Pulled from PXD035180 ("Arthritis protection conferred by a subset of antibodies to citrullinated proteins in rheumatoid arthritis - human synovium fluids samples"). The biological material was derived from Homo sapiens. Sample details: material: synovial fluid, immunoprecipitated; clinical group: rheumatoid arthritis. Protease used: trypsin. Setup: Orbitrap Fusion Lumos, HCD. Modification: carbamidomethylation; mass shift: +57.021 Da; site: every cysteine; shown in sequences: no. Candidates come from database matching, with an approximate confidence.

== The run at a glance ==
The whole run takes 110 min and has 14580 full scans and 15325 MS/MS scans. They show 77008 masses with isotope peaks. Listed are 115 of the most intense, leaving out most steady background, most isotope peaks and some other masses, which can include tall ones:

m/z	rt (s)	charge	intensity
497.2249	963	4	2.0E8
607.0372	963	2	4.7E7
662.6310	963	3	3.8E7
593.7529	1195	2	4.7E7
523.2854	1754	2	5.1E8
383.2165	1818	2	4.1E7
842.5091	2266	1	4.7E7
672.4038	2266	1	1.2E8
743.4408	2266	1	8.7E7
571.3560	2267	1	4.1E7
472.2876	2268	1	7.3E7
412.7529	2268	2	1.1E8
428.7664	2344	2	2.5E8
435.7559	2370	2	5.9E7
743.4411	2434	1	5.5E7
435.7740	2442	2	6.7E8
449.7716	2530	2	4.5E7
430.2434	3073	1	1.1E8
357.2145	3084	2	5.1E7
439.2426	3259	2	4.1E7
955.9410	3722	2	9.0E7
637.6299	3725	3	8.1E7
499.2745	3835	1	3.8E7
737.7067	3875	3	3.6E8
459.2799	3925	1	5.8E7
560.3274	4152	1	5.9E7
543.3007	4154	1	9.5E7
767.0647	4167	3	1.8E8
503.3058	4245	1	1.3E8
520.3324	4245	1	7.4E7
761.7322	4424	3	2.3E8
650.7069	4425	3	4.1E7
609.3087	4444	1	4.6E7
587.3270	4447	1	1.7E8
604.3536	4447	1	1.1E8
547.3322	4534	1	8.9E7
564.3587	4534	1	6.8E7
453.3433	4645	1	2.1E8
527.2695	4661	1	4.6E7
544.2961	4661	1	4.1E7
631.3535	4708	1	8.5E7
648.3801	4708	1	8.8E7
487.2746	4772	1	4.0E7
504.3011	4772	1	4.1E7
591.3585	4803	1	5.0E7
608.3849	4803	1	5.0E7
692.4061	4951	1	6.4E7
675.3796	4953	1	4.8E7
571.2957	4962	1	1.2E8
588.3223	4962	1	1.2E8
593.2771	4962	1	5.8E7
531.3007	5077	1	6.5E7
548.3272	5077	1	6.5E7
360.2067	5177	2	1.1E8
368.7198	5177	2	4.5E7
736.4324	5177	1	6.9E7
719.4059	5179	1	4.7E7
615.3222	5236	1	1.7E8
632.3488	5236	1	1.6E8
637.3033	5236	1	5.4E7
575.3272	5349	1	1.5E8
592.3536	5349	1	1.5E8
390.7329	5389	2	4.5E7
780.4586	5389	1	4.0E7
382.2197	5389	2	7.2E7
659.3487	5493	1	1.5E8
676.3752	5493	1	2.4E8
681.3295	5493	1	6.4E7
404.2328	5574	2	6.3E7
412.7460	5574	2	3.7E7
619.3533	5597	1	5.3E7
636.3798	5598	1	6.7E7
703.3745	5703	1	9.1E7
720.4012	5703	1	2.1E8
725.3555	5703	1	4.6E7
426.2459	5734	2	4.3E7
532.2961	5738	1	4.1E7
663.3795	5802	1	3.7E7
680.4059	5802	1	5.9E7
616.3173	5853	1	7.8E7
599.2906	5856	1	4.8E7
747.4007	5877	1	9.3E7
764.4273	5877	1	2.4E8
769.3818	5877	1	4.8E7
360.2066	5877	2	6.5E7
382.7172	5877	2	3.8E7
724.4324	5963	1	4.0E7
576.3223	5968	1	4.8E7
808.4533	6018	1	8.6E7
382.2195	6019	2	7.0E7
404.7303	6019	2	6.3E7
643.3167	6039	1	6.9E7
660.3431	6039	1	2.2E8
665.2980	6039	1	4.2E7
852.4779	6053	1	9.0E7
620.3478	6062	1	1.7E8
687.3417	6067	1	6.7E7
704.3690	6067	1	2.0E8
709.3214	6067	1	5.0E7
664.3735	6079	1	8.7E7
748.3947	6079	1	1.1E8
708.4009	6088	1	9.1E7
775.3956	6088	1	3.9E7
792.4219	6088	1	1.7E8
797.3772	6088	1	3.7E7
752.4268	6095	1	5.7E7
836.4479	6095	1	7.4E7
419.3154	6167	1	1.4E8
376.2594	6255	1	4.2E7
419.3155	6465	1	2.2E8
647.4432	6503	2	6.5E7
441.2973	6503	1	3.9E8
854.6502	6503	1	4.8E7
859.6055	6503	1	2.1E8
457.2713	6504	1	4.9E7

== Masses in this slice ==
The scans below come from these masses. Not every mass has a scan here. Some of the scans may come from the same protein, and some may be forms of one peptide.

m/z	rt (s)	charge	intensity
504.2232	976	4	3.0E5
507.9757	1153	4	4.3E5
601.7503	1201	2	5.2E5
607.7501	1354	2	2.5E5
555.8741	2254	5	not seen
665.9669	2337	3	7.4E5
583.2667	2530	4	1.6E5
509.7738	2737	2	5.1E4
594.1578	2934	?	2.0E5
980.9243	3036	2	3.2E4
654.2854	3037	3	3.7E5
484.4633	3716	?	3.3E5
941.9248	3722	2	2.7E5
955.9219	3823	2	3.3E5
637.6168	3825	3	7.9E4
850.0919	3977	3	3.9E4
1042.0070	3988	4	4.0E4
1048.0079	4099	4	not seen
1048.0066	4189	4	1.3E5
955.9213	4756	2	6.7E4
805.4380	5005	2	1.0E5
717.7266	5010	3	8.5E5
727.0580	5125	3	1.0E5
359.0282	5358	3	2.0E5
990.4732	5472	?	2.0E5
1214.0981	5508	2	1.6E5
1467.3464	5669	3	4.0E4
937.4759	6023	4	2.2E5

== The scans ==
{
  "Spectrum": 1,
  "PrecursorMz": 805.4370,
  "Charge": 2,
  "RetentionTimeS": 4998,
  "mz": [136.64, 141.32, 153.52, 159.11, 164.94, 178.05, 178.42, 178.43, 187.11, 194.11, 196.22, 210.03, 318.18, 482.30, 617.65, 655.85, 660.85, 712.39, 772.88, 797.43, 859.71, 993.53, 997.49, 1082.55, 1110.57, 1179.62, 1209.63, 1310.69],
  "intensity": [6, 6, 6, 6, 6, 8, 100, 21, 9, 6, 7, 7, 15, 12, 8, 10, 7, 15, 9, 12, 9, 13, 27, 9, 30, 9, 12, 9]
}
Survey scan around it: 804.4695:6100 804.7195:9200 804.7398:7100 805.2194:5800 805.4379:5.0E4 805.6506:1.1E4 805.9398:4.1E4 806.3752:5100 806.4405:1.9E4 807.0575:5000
Ranking:
1) SVLTVLHQDWLNGK [0.99]
Peak identities:
ion	m/z
a2	159.11
b2	187.11
y3	318.18
b5-H2O	482.30
y11^2	655.85
y12^2	712.39
b9	993.53
y8	997.49
y9	1110.57
b10	1179.62
y10	1209.63
y11	1310.69

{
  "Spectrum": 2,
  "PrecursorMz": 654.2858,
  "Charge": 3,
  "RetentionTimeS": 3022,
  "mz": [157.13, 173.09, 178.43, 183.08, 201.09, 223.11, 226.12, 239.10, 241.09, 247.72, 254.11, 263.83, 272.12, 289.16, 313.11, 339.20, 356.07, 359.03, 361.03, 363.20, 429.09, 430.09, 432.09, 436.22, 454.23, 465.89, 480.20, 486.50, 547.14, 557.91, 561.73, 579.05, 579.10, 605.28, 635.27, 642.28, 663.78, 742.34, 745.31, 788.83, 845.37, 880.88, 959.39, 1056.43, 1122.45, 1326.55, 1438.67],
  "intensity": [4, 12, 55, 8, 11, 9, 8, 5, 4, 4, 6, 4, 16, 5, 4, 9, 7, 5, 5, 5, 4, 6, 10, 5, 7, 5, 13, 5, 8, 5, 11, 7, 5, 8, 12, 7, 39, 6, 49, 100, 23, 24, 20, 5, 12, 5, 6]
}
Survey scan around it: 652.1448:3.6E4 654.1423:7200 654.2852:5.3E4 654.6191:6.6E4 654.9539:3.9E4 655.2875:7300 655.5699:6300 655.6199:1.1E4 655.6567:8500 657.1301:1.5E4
Ranking:
1) EAALSYGFYGCHCGVGGR [0.99]
Peak identities:
ion	m/z
a2	173.09
b2-H2O	183.08
b2	201.09
b3-H2O	254.11
b3	272.12
y3	289.16
b5-H2O	454.23
y9^2	480.20
y10^2	561.73
y6	605.28
y11^2	635.27
y12^2	663.78
y7	742.34
y13^2	745.31
y14^2	788.83
y15^2	845.37
y16^2	880.88
y9	959.39
y10	1122.45
y12	1326.55

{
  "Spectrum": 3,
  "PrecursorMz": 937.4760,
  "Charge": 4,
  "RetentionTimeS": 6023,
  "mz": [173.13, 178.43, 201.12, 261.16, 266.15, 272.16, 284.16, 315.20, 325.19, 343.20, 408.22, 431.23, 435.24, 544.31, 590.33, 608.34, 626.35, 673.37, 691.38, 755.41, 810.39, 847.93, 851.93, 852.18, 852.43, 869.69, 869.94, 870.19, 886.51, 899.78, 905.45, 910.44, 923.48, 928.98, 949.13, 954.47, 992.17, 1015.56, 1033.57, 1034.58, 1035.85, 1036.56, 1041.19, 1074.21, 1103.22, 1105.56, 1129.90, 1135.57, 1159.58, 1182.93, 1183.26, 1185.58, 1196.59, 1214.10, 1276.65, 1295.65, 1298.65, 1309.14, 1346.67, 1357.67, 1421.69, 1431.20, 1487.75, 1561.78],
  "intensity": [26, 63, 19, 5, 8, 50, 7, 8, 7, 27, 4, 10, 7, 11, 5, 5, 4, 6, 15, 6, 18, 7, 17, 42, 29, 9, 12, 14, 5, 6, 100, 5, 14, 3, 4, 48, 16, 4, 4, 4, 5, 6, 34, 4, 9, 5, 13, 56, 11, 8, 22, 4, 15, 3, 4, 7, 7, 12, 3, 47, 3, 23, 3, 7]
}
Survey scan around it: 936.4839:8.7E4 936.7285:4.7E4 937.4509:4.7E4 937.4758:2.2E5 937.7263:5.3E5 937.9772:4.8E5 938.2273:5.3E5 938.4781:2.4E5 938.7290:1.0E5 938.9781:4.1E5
Ranking:
1) TVAAPSVFIFPPSDEQLKSGTASVVCLLNNFYPR plus a sodium ion in place of a proton (+21.982 Da), site not determined [0.90]
Peak identities:
ion	m/z
a2	173.13
b2	201.12
internal-FI	261.16
internal-PSV-H2O	266.15
b3	272.16
internal-PSV	284.16
a4	315.20
b4-H2O	325.19
b4	343.20
internal-PSVF	431.23
y3	435.24
internal-PSVFI	544.31
b7-H2O	608.34
b7	626.35
internal-PSVFIF	691.38
b8-H2O	755.41
y6	810.39
y31^4	869.69
y31^4 iso1	869.94
y31^4 iso2	870.19
b9	886.51
y24^3	905.45
y7	923.48
y25^3	954.47
y26^3	992.17
b10-H2O	1015.56
b10	1033.57
b10 iso1	1034.58
y8	1036.56
y27^3	1041.19
y28^3	1074.21
y29^3	1103.22
y30^3	1135.57
y20^2	1159.58
y32^3	1182.93
y32^3 iso1	1183.26
y9	1196.59
y10	1295.65
y23^2	1309.14
y24^2	1357.67
y25^2	1431.20
y26^2	1487.75

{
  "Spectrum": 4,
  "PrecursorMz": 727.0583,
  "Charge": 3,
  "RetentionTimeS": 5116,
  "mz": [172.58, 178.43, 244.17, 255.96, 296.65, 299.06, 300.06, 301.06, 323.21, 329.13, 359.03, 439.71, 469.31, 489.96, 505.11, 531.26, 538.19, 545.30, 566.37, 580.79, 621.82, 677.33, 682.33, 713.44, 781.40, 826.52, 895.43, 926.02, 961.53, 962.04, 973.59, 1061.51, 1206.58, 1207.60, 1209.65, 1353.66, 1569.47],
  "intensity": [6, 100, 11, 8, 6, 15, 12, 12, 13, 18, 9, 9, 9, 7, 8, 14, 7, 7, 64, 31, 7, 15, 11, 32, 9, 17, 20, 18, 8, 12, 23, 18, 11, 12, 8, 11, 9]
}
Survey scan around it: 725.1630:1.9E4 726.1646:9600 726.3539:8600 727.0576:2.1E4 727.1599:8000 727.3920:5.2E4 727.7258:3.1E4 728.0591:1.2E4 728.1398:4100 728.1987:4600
Ranking:
1) CPAPELLGGPS(+27.99)VFLFPPKPK [0.85]
Peak identities:
ion	m/z
y2	244.17
internal-PPK	323.21
b3	329.13
y4	469.31
y5	566.37
y6	713.44
b7	781.40
y7	826.52
b9	895.43
y17^2	926.02
y8	973.59
b12	1206.58
b12 iso1	1207.60
b13	1353.66

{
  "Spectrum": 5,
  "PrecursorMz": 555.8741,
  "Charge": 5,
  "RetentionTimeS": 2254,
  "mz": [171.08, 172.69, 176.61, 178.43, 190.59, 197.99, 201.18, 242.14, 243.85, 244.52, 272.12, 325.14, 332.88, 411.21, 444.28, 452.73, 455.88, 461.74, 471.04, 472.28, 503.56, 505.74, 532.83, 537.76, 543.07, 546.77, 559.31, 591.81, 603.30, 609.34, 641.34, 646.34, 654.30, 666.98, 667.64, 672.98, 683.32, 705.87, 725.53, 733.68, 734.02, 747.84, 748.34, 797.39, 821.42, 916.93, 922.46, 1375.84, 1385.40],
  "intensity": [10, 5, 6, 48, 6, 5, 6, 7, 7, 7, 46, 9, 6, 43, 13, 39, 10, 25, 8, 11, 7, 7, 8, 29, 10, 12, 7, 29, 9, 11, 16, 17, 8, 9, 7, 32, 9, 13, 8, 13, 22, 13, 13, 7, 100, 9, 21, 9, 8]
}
Ranking:
1) ADYEKHKVYACEVTHQGLSS(+27.99)PVTK [0.30]
2) ADYEKHKVYACEVTHQGLSSPVT(+27.99)K [0.05]
Peak identities for the first candidate:
ion	m/z
y4	444.28
b11^3	455.88
y5	559.31
y11^2	591.81
b10^2	603.30
y12^2	641.34
y6	646.34
b17^3	672.98
b11^2	683.32
y13^2	705.87
b12^2	747.84
b12^2 iso1	748.34

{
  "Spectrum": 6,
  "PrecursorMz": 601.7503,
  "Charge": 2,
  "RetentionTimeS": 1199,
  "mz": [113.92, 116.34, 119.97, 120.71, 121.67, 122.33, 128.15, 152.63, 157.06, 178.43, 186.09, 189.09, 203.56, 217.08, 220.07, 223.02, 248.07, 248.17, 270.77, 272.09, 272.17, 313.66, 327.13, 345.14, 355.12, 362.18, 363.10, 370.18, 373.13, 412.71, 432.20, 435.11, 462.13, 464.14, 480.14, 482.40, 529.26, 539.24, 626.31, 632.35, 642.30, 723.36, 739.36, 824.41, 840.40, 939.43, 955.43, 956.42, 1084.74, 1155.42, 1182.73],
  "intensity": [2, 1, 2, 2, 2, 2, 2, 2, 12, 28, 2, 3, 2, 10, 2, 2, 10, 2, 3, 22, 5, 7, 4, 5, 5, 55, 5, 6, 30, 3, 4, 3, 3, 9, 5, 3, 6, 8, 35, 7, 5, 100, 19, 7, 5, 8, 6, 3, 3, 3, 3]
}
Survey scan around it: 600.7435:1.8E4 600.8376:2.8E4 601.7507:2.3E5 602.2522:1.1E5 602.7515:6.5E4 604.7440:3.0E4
Ranking: no reliable match

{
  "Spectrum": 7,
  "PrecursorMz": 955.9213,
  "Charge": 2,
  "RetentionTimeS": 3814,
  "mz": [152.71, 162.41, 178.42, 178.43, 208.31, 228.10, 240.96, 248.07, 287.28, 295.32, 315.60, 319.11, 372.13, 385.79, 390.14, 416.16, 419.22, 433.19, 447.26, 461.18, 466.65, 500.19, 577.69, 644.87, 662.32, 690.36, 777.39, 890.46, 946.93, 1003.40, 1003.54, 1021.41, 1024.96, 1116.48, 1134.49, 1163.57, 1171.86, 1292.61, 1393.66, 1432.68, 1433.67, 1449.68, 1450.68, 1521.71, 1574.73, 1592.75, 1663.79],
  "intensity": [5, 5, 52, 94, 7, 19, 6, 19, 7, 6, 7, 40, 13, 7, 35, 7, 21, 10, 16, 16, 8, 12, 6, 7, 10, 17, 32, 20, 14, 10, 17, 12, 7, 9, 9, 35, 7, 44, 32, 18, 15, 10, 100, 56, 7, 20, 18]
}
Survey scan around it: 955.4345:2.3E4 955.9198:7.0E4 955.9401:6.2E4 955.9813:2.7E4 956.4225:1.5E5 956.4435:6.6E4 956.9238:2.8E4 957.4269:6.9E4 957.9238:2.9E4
Ranking:
1) SCAAAGTECLIS(+27.99)GWGNTK [0.90]
Peak identities:
ion	m/z
b2	248.07
b3	319.11
b4-H2O	372.13
b4	390.14
internal-S(+27.99)GWG	416.16
y4	419.22
a5	433.19
b5	461.18
b6-H2O	500.19
y6	662.32
prec-H2O^2	946.93
b10-H2O	1003.40
y9	1003.54
b10	1021.41
b11-H2O	1116.48
b11	1134.49
y10	1163.57
y11	1292.61
y12	1393.66
y13-H2O	1432.68
y13-NH3	1433.67
y13	1450.68
y14	1521.71
y15-H2O	1574.73
y15	1592.75
y16	1663.79

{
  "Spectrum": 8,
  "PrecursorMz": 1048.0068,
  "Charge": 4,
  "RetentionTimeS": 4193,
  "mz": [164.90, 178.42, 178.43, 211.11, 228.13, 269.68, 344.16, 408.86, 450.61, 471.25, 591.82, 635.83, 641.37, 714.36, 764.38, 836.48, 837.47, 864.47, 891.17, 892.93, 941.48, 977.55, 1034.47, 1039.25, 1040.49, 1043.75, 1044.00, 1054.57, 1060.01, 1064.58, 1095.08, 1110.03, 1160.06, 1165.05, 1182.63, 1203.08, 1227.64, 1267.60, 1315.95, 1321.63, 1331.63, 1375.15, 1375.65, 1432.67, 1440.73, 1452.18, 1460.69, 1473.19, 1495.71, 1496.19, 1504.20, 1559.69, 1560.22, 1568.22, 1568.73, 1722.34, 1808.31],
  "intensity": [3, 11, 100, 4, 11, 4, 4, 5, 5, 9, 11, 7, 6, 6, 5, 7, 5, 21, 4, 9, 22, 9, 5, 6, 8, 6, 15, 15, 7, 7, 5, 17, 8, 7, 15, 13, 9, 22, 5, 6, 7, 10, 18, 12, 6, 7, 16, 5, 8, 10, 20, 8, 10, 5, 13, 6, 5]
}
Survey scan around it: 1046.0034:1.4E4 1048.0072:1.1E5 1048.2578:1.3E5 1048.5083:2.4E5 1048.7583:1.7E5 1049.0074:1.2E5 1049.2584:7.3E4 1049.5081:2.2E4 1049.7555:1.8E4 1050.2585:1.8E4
Ranking:
1) VQWKVDNALQSGNSQESVTEQDSKDSTYSLSS(+27.99)TLTLSK [0.10]
2) VQWKVDNALQSGNSQESVTEQDSKDSTYSLS(+27.99)STLTLSK [0.10]
3) VQWKVDNALQSGNSQESVTEQDSKDSTYSLSSTLTLS(+27.99)K [0.10]
4) VQWKVDNALQSGNSQESVTEQDSKDSTYSLSST(+27.99)LTLSK [0.05]
Peak identities for the first candidate:
ion	m/z
b2-NH3	211.11
b2	228.13
b8^2	471.25
b10^2	591.82
b14^2	764.38
y8	864.47
b16^2	892.93
b8	941.48
y9	977.55
prec-NH3^4	1043.75
prec-NH3^4 iso1	1044.00
b9	1054.57
y10	1064.58
y20^2	1110.03
b21^2	1165.05
b10	1182.63
y22^2	1203.08
y11	1227.64
y23^2	1267.60
y24^2	1331.63
y25^2	1375.15
y25^2 iso1	1375.65
b13	1440.73
y27^2	1460.69
y28^2	1504.20
y29^2	1568.22
y29^2 iso1	1568.73

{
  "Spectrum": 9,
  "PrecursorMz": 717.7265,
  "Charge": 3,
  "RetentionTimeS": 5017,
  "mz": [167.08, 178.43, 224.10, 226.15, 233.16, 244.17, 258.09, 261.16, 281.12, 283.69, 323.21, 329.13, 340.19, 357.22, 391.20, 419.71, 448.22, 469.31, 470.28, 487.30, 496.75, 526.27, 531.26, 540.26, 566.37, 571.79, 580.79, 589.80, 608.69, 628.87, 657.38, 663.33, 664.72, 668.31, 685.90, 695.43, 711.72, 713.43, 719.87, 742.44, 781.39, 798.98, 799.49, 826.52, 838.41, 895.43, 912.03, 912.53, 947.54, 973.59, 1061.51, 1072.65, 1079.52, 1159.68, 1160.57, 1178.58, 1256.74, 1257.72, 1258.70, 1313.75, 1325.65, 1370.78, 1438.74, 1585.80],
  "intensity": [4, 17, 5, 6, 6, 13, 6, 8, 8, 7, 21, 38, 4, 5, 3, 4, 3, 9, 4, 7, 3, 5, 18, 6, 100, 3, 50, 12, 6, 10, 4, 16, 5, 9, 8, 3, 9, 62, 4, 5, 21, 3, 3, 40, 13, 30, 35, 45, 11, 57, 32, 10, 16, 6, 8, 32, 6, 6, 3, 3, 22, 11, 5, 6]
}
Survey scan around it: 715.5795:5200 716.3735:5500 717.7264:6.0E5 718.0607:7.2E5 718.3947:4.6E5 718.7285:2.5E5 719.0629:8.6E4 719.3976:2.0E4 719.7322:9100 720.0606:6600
Ranking:
1) PCAPELLGGPSVFLFPPKPK [0.45]
2) CPAPELLGGPSVFLFPPKPK [0.25]
Peak identities for the first candidate:
ion	m/z
y2-H2O	226.15
internal-FL-CO	233.16
y2	244.17
b2	258.09
internal-FL	261.16
y5^2	283.69
internal-PPK	323.21
b3	329.13
internal-PEL	340.19
y6^2	357.22
y4	469.31
internal-FPPK	470.28
y8^2	487.30
y5	566.37
y11^2	628.87
y12^2	657.38
b6	668.31
y13^2	685.90
prec-H2O^3	711.72
y6	713.43
y14^2	742.44
b7	781.39
y15^2	798.98
y7	826.52
b8	838.41
b9	895.43
y17^2	912.03
y17^2 iso1	912.53
y18^2	947.54
y8	973.59
b11-H2O	1061.51
y9	1072.65
b11	1079.52
y10	1159.68
b12-H2O	1160.57
b12	1178.58
y11	1256.74
y12	1313.75
b13	1325.65
y13	1370.78
b14	1438.74
b15	1585.80

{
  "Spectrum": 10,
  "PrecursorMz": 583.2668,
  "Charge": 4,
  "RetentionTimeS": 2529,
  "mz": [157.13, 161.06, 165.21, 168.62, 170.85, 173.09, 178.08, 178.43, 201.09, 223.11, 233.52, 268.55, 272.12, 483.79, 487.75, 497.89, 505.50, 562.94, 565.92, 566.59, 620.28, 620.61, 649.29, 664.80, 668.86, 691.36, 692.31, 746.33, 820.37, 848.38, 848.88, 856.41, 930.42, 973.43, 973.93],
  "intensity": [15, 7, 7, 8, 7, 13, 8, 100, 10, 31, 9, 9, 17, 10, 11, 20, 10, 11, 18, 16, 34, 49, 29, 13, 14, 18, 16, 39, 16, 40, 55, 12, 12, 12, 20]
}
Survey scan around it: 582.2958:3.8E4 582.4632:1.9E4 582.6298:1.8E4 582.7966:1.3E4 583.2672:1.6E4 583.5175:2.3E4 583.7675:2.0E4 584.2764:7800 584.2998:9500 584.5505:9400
Compared with scan 2, the neutral mass is about 369.20 Da heavier. Shared peaks include scan 2's b2 and b3. Moved by the same mass, divided by the ion's charge: that scan's y9^2 to 664.80 (y13^2 here), y10^2 to 746.33 (y14^2 here), y12^2 to 848.38 (y16^2 here), y14^2 to 973.43 (y18^2 here).
Ranking:
1) EAALSYGFYGCHCGVGGRGSPK [0.90]
Peak identities:
ion	m/z
a2	173.09
b2	201.09
b3	272.12
y10^2	487.75
y14^3	497.89
y16^3	565.92
y17^3	620.28
y17^3 iso1	620.61
y18^3	649.29
y13^2	664.80
y14^2	746.33
y16^2	848.38
y16^2 iso1	848.88
y18^2	973.43
y18^2 iso1	973.93

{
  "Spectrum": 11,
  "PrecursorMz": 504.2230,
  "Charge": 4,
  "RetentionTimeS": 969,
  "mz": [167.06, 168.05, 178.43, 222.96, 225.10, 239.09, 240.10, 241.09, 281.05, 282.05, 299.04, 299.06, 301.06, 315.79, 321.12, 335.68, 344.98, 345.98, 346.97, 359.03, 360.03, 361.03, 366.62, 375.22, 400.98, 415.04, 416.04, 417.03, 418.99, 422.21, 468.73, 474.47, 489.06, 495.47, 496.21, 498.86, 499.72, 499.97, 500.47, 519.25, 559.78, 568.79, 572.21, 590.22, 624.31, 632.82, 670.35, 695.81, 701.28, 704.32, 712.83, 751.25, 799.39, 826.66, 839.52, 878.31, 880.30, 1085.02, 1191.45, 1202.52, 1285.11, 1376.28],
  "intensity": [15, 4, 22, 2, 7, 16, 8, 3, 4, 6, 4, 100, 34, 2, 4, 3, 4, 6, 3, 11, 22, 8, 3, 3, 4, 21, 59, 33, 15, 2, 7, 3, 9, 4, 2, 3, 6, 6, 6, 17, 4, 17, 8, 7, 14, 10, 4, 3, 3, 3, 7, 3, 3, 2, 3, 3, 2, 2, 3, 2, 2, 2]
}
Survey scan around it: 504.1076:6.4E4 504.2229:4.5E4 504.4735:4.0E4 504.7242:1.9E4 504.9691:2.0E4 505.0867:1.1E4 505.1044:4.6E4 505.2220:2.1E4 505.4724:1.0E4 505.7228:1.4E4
Ranking:
1) HSSYS(+27.99)CQVTHEGHTVEK [0.45]
2) HSS(+27.99)YSCQVTHEGHTVEK [0.40]
Peak identities for the first candidate:
ion	m/z
b2	225.10
y6^2	335.68
b6-H2O^2	366.62
y3	375.22
y11^3	422.21
y8^2	468.73
prec-H2O^4	499.72
prec-NH3^4	499.97
y9^2	519.25
y10-H2O^2	559.78
y10^2	568.79
b5-H2O	572.21
b5	590.22
y11-NH3^2	624.31
y11^2	632.82
y6	670.35
b12^2	701.28
y12-NH3^2	704.32
y12^2	712.83
y7	799.39
b7	878.31

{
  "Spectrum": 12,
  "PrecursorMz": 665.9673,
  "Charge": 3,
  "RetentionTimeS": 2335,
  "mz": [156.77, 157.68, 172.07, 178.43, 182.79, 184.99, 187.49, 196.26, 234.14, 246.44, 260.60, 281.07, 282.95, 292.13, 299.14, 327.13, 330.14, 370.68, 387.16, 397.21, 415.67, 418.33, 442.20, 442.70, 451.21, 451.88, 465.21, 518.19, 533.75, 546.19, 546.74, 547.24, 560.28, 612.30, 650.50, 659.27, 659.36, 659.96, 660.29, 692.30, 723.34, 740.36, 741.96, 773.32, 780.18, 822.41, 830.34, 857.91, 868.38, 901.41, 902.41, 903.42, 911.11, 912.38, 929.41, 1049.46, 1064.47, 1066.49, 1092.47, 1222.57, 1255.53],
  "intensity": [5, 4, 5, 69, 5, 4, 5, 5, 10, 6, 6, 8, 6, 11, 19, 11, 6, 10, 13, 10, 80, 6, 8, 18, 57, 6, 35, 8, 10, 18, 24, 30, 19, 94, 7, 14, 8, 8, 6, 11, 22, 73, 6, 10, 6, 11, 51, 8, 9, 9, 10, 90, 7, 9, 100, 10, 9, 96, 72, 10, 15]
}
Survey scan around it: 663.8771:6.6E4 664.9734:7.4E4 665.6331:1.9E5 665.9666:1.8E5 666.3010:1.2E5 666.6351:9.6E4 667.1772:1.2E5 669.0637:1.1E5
Ranking:
1) M(+15.99)DAVEPGGRGWASM(+15.99)LACR [0.25]
2) KDNCKYVPNSGQEDADR [0.10]
Peak identities for the first candidate:
ion	m/z
internal-AVEP	397.21
b9^2	465.21
y10^2	612.30
b6	659.27
prec-H2O^3	659.96
prec-NH3^3	660.29
b8	773.32
b9-NH3	912.38
b9	929.41
y9-H2O	1049.46

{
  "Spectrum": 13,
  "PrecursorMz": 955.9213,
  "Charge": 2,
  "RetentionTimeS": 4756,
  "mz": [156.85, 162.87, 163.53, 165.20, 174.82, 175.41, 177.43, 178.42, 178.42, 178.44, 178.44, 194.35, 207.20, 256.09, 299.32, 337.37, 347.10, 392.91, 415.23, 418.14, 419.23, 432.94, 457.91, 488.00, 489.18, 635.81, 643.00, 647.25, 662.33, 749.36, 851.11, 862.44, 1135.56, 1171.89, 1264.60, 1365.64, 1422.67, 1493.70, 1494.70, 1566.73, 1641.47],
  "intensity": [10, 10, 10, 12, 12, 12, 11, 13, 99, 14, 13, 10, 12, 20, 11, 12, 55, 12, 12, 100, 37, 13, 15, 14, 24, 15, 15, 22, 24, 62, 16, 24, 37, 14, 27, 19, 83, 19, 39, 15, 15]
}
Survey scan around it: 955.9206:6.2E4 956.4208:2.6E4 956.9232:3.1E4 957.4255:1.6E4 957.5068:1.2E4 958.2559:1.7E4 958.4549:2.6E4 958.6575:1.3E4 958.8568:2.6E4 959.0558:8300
Ranking:
1) (+27.99)-SCAAAGTECLISGWGNTK [0.55]
2) S(+27.99)CAAAGTECLISGWGNTK [0.35]
Peak identities for the first candidate:
ion	m/z
b3	347.10
b4	418.14
y4	419.23
b5	489.18
b7	647.25
y6	662.33
y7	749.36
y8	862.44
y10	1135.56
y11	1264.60
y12	1365.64
y13	1422.67
y14	1493.70

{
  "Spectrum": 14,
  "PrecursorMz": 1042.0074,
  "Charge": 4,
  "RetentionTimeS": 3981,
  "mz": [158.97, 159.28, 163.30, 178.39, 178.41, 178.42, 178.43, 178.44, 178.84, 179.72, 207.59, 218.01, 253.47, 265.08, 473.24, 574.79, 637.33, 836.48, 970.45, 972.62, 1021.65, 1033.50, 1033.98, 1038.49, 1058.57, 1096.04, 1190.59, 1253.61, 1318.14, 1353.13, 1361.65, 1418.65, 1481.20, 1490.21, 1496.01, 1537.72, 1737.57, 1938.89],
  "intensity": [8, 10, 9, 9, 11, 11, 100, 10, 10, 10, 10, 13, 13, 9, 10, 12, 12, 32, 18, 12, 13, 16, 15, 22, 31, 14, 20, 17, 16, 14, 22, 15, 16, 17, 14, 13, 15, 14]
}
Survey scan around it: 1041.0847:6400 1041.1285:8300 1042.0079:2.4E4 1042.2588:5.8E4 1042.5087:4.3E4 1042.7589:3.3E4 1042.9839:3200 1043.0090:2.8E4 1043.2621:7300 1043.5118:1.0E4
Ranking:
1) VQW(+3.99)KVDNALQSGNSQESVTEQDSKDSTYSLSSTLTLSK [0.35]
Peak identities:
ion	m/z
b8^2	473.24
b11^2	637.33
y8	836.48
b19^2	1038.49
b9	1058.57
y20^2	1096.04
y23^2	1253.61
y28-H2O^2	1481.20
y28^2	1490.21

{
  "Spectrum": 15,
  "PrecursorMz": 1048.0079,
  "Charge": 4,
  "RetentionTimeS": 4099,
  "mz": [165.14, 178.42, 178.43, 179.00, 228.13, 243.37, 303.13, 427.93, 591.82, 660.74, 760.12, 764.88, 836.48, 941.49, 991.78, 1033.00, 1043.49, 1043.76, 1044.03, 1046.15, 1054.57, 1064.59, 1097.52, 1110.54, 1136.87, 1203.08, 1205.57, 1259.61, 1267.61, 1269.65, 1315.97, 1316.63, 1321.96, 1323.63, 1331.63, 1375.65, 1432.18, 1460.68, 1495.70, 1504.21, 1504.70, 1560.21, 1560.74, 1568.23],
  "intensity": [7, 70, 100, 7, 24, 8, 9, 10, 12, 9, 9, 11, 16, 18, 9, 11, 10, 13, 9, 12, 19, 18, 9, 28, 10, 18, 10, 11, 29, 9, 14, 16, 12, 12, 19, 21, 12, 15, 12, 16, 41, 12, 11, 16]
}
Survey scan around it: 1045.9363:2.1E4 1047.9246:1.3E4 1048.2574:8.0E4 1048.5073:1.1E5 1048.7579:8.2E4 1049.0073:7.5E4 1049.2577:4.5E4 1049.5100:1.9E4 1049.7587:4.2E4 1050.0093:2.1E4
Ranking:
1) VQWKVDNALQSGNSQESVTEQDSKDSTYS(+27.99)LSSTLTLSK [0.30]
Peak identities:
ion	m/z
b2	228.13
b10^2	591.82
y8	836.48
b8	941.49
prec-NH3^4	1043.76
b9	1054.57
y10	1064.59
y22^2	1203.08
y23^2	1267.61
b11	1269.65
y24^2	1331.63
y26^2	1432.18
y27^2	1460.68
y28-NH3^2	1495.70
y28^2	1504.21
y28^2 iso1	1504.70
y29^2	1568.23

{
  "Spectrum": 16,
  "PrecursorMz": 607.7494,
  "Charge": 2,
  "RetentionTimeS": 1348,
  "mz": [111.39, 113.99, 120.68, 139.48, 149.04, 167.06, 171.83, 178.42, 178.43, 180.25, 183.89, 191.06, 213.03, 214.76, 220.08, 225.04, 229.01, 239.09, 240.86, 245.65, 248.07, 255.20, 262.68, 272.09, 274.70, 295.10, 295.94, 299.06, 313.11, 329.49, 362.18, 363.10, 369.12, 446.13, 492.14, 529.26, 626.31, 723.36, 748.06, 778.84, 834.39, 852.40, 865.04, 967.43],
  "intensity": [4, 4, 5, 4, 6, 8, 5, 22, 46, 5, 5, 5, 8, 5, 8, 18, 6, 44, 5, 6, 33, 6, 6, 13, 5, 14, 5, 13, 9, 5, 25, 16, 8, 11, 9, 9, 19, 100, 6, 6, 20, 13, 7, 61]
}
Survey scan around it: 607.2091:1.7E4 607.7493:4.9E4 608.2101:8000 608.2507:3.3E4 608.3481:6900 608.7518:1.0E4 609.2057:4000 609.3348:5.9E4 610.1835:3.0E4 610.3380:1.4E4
Ranking:
1) SCDT(+27.99)PPPCPR [0.90]
Peak identities:
ion	m/z
a2	220.08
b2	248.07
y6^2	362.18
b3	363.10
b4	492.14
y4	529.26
y5	626.31
y6	723.36
y7-H2O	834.39
y7	852.40
y8	967.43

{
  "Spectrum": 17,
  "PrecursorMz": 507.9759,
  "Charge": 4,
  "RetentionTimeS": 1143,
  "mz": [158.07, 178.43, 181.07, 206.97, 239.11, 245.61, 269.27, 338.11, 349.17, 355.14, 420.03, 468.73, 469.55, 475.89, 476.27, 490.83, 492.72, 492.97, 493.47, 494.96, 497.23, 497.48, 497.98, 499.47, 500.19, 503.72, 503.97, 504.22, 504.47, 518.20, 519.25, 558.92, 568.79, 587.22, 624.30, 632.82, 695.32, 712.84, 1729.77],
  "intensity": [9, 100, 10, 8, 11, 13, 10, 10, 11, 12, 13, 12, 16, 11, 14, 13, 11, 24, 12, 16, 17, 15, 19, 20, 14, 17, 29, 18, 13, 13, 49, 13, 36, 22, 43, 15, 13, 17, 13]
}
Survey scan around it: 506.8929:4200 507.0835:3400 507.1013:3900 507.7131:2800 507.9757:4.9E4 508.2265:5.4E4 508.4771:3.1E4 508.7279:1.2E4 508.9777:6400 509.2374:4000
Ranking:
1) (+43.01)-HSSYSCQVTHEGHTVEK [0.90]
Peak identities:
ion	m/z
b1	181.07
b3	355.14
y8^2	468.73
y4	476.27
b4-H2O	500.19
prec-NH3^4	503.72
prec-NH3^4 iso1	503.97
prec-NH3^4 iso2	504.22
prec-NH3^4 iso3	504.47
b4	518.20
y9^2	519.25
y14^3	558.92
y10^2	568.79
b5-H2O	587.22
y11-NH3^2	624.30
y11^2	632.82
y12^2	712.84

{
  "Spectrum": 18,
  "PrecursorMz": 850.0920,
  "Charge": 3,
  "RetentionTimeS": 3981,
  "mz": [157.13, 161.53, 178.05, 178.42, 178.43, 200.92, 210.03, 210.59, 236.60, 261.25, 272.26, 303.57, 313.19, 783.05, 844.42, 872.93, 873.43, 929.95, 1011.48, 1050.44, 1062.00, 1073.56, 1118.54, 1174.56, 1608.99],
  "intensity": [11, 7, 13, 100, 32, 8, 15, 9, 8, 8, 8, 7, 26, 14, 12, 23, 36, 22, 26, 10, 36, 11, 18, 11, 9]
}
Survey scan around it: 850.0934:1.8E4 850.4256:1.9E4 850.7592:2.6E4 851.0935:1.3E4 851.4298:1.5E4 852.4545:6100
Ranking:
1) AIQLTYNPDES(+27.99)SKPNMIDAATLK [0.20]
2) AIQLTYNPDESS(+27.99)KPNMIDAATLK [0.20]
Peak identities for the first candidate:
ion	m/z
a2	157.13
b3	313.19
prec-NH3^3	844.42
y16^2	872.93
y16^2 iso1	873.43
y17^2	929.95
y18^2	1011.48
y19^2	1062.00
y10	1073.56
y20^2	1118.54

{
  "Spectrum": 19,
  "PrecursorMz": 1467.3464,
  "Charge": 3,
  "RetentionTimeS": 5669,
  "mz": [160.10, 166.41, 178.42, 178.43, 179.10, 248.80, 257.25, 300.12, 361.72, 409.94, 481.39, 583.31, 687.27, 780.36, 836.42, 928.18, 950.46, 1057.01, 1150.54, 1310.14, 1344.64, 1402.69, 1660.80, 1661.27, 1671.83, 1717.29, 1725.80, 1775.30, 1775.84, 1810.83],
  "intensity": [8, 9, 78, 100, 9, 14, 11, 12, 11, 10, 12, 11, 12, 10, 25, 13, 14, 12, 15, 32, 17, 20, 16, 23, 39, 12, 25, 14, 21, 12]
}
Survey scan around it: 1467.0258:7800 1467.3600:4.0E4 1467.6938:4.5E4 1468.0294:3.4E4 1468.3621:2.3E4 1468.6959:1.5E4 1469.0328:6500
Ranking:
1) GFYPSDIAVEWESN(+0.98)GQPENNYKTTPPVLDSDGSFFLYSK [0.55]
Peak identities:
ion	m/z
internal-PSD	300.12
internal-PSDIAV	583.31
b7	780.36
y15^2	836.42
b9	950.46
y10	1150.54
y23^2	1310.14
y25^2	1402.69
y29^2	1661.27
y15	1671.83
y30-NH3^2	1717.29
y30^2	1725.80
y31^2	1775.30
y32^2	1810.83

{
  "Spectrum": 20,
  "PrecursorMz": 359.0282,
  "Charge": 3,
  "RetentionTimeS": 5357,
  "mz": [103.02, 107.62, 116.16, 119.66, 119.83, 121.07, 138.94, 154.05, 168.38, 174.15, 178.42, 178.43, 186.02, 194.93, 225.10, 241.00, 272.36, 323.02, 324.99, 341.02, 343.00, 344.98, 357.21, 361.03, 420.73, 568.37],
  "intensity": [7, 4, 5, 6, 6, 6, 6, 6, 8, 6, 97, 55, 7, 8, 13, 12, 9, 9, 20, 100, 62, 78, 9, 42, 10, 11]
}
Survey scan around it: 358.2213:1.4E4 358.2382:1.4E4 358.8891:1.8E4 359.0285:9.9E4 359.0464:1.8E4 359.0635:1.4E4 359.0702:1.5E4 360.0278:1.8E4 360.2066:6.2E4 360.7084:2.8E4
Ranking: no reliable match

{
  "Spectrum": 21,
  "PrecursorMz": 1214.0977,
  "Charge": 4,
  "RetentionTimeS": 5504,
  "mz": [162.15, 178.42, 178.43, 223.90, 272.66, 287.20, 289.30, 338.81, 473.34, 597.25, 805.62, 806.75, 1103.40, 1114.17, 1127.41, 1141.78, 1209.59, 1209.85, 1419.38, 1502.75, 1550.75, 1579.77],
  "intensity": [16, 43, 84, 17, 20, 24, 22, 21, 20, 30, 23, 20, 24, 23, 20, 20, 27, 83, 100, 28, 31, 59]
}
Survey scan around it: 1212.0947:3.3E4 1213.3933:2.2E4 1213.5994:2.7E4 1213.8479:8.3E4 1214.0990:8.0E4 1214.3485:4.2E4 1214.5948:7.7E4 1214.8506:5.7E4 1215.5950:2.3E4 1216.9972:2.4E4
Ranking: no confident match

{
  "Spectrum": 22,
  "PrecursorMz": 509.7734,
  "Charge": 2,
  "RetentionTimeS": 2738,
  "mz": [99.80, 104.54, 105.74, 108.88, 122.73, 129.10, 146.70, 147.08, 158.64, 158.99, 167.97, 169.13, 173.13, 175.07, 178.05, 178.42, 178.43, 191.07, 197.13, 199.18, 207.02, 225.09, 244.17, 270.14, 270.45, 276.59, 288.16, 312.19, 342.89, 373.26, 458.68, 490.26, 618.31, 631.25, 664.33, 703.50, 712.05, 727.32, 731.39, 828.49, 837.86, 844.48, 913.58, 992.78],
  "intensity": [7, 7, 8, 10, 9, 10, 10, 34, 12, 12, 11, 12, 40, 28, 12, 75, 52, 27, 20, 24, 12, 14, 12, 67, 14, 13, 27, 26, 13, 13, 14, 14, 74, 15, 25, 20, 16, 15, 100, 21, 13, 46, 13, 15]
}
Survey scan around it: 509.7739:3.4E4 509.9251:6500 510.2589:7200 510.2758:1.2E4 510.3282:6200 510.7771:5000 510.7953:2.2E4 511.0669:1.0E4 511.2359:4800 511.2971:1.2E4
Ranking:
1) SSLLEKGLDG [0.70]
Peak identities:
ion	m/z
a2	147.08
b2	175.07
y2	191.07
b3-H2O	270.14
b3	288.16
y6	618.31
y7	731.39
b8	828.49
y8	844.48

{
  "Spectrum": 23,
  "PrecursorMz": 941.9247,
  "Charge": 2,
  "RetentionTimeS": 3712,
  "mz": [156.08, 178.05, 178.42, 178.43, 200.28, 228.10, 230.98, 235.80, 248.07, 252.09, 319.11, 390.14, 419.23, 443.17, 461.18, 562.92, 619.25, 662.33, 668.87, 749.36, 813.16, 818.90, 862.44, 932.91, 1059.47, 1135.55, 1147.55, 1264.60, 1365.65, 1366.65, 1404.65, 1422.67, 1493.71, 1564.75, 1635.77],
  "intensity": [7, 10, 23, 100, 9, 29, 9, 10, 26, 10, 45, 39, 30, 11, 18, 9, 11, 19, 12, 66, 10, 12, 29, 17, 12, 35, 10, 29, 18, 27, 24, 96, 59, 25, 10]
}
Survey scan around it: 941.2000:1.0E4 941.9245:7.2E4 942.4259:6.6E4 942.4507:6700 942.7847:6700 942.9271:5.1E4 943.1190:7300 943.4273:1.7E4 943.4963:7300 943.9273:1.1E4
Compared with scan 7, the neutral mass is about 27.99 Da lighter. The peaks in common include scan 7's b2, b3, b4, b5, y4 and y6. Shifted by that mass: that scan's y10 to 1135.55, y11 to 1264.60, y12 to 1365.65, y13 to 1422.67, y14 to 1493.71.
Ranking:
1) SCAAAGTECLISGWGNTK [0.99]
Peak identities:
ion	m/z
b2	248.07
b3	319.11
b4	390.14
y4	419.23
b5-H2O	443.17
b5	461.18
b7	619.25
y6	662.33
y7	749.36
y8	862.44
prec-H2O^2	932.91
y10	1135.55
y11	1264.60
y12	1365.65
y12 iso1	1366.65
y13-H2O	1404.65
y13	1422.67
y14	1493.71
y15	1564.75
y16	1635.77

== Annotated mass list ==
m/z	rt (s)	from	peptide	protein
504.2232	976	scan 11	HSSYS(+27.99)CQVTHEGHTVEK (site uncertain)	-
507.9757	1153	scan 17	(+43.01)-HSSYSCQVTHEGHTVEK	-
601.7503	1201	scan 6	unknown	-
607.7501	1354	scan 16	SCDT(+27.99)PPPCPR	IGHG3
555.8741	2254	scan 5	ADYEKHKVYACEVTHQGLSS(+27.99)PVTK (only a guess)	Immunoglobulin kappa light chain (P0DOX7) (or a close relative), if the peptide is right
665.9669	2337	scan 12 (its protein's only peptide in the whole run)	M(+15.99)DAVEPGGRGWASM(+15.99)LACR (only a guess)	AQP6, if the peptide is right (rests on one peptide)
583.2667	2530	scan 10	EAALSYGFYGCHCGVGGRGSPK	PLA2G2A
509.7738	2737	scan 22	SSLLEKGLDG (uncertain)	DCD, a contaminant, if the peptide is right
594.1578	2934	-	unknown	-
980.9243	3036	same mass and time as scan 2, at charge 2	EAALSYGFYGCHCGVGGR	PLA2G2A
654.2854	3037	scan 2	EAALSYGFYGCHCGVGGR	PLA2G2A
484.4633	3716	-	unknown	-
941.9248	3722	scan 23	SCAAAGTECLISGWGNTK	Trypsin (P00761) of Sus scrofa, a contaminant
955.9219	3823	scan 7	SCAAAGTECLIS(+27.99)GWGNTK	Trypsin (P00761) of Sus scrofa, a contaminant
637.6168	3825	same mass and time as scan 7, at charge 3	SCAAAGTECLIS(+27.99)GWGNTK	Trypsin (P00761) of Sus scrofa, a contaminant
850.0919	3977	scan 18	AIQLTYNPDES(+27.99)SKPNMIDAATLK (only a guess)	FGG, if the peptide is right
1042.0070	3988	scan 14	VQW(+3.99)KVDNALQSGNSQESVTEQDSKDSTYSLSSTLTLSK (only a guess)	Immunoglobulin kappa light chain (P0DOX7) (or a close relative), if the peptide is right
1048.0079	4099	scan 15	VQWKVDNALQSGNSQESVTEQDSKDSTYS(+27.99)LSSTLTLSK (only a guess)	Immunoglobulin kappa light chain (P0DOX7) (or a close relative), if the peptide is right
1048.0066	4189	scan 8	VQWKVDNALQSGNSQESVTEQDSKDSTYSLSS(+27.99)TLTLSK (only a guess)	Immunoglobulin kappa light chain (P0DOX7) (or a close relative), if the peptide is right
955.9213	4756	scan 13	(+27.99)-SCAAAGTECLISGWGNTK (site uncertain)	Trypsin (P00761) of Sus scrofa, a contaminant
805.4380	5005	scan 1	SVLTVLHQDWLNGK	Immunoglobulin gamma-1 heavy chain (P0DOX5) (or a close relative)
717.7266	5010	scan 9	PCAPELLGGPSVFLFPPKPK (only a guess)	-
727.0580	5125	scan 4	CPAPELLGGPS(+27.99)VFLFPPKPK	Immunoglobulin gamma-1 heavy chain (P0DOX5) (or a close relative)
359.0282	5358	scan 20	unknown	-
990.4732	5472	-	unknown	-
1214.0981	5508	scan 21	unknown	-
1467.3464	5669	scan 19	GFYPSDIAVEWESN(+0.98)GQPENNYKTTPPVLDSDGSFFLYSK (uncertain)	Immunoglobulin gamma-1 heavy chain (P0DOX5) (or a close relative), if the peptide is right
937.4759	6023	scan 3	TVAAPSVFIFPPSDEQLKSGTASVVCLLNNFYPR with a sodium ion in place of a proton (+21.982 Da) (unlocalised)	Immunoglobulin kappa light chain (P0DOX7) (or a close relative)

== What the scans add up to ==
- Scans 1 and 4: 2 peptides of Immunoglobulin gamma-1 heavy chain (P0DOX5). These scans cover residues 231-250 and 306-319 of its 449 residues. Each could also come from a close relative. Scan 19 may belong here too.
- Scans 2 and 10: 2 peptides of Phospholipase A2, membrane associated (PLA2G2A, P14555). These scans cover residues 36-57 of its 144 residues.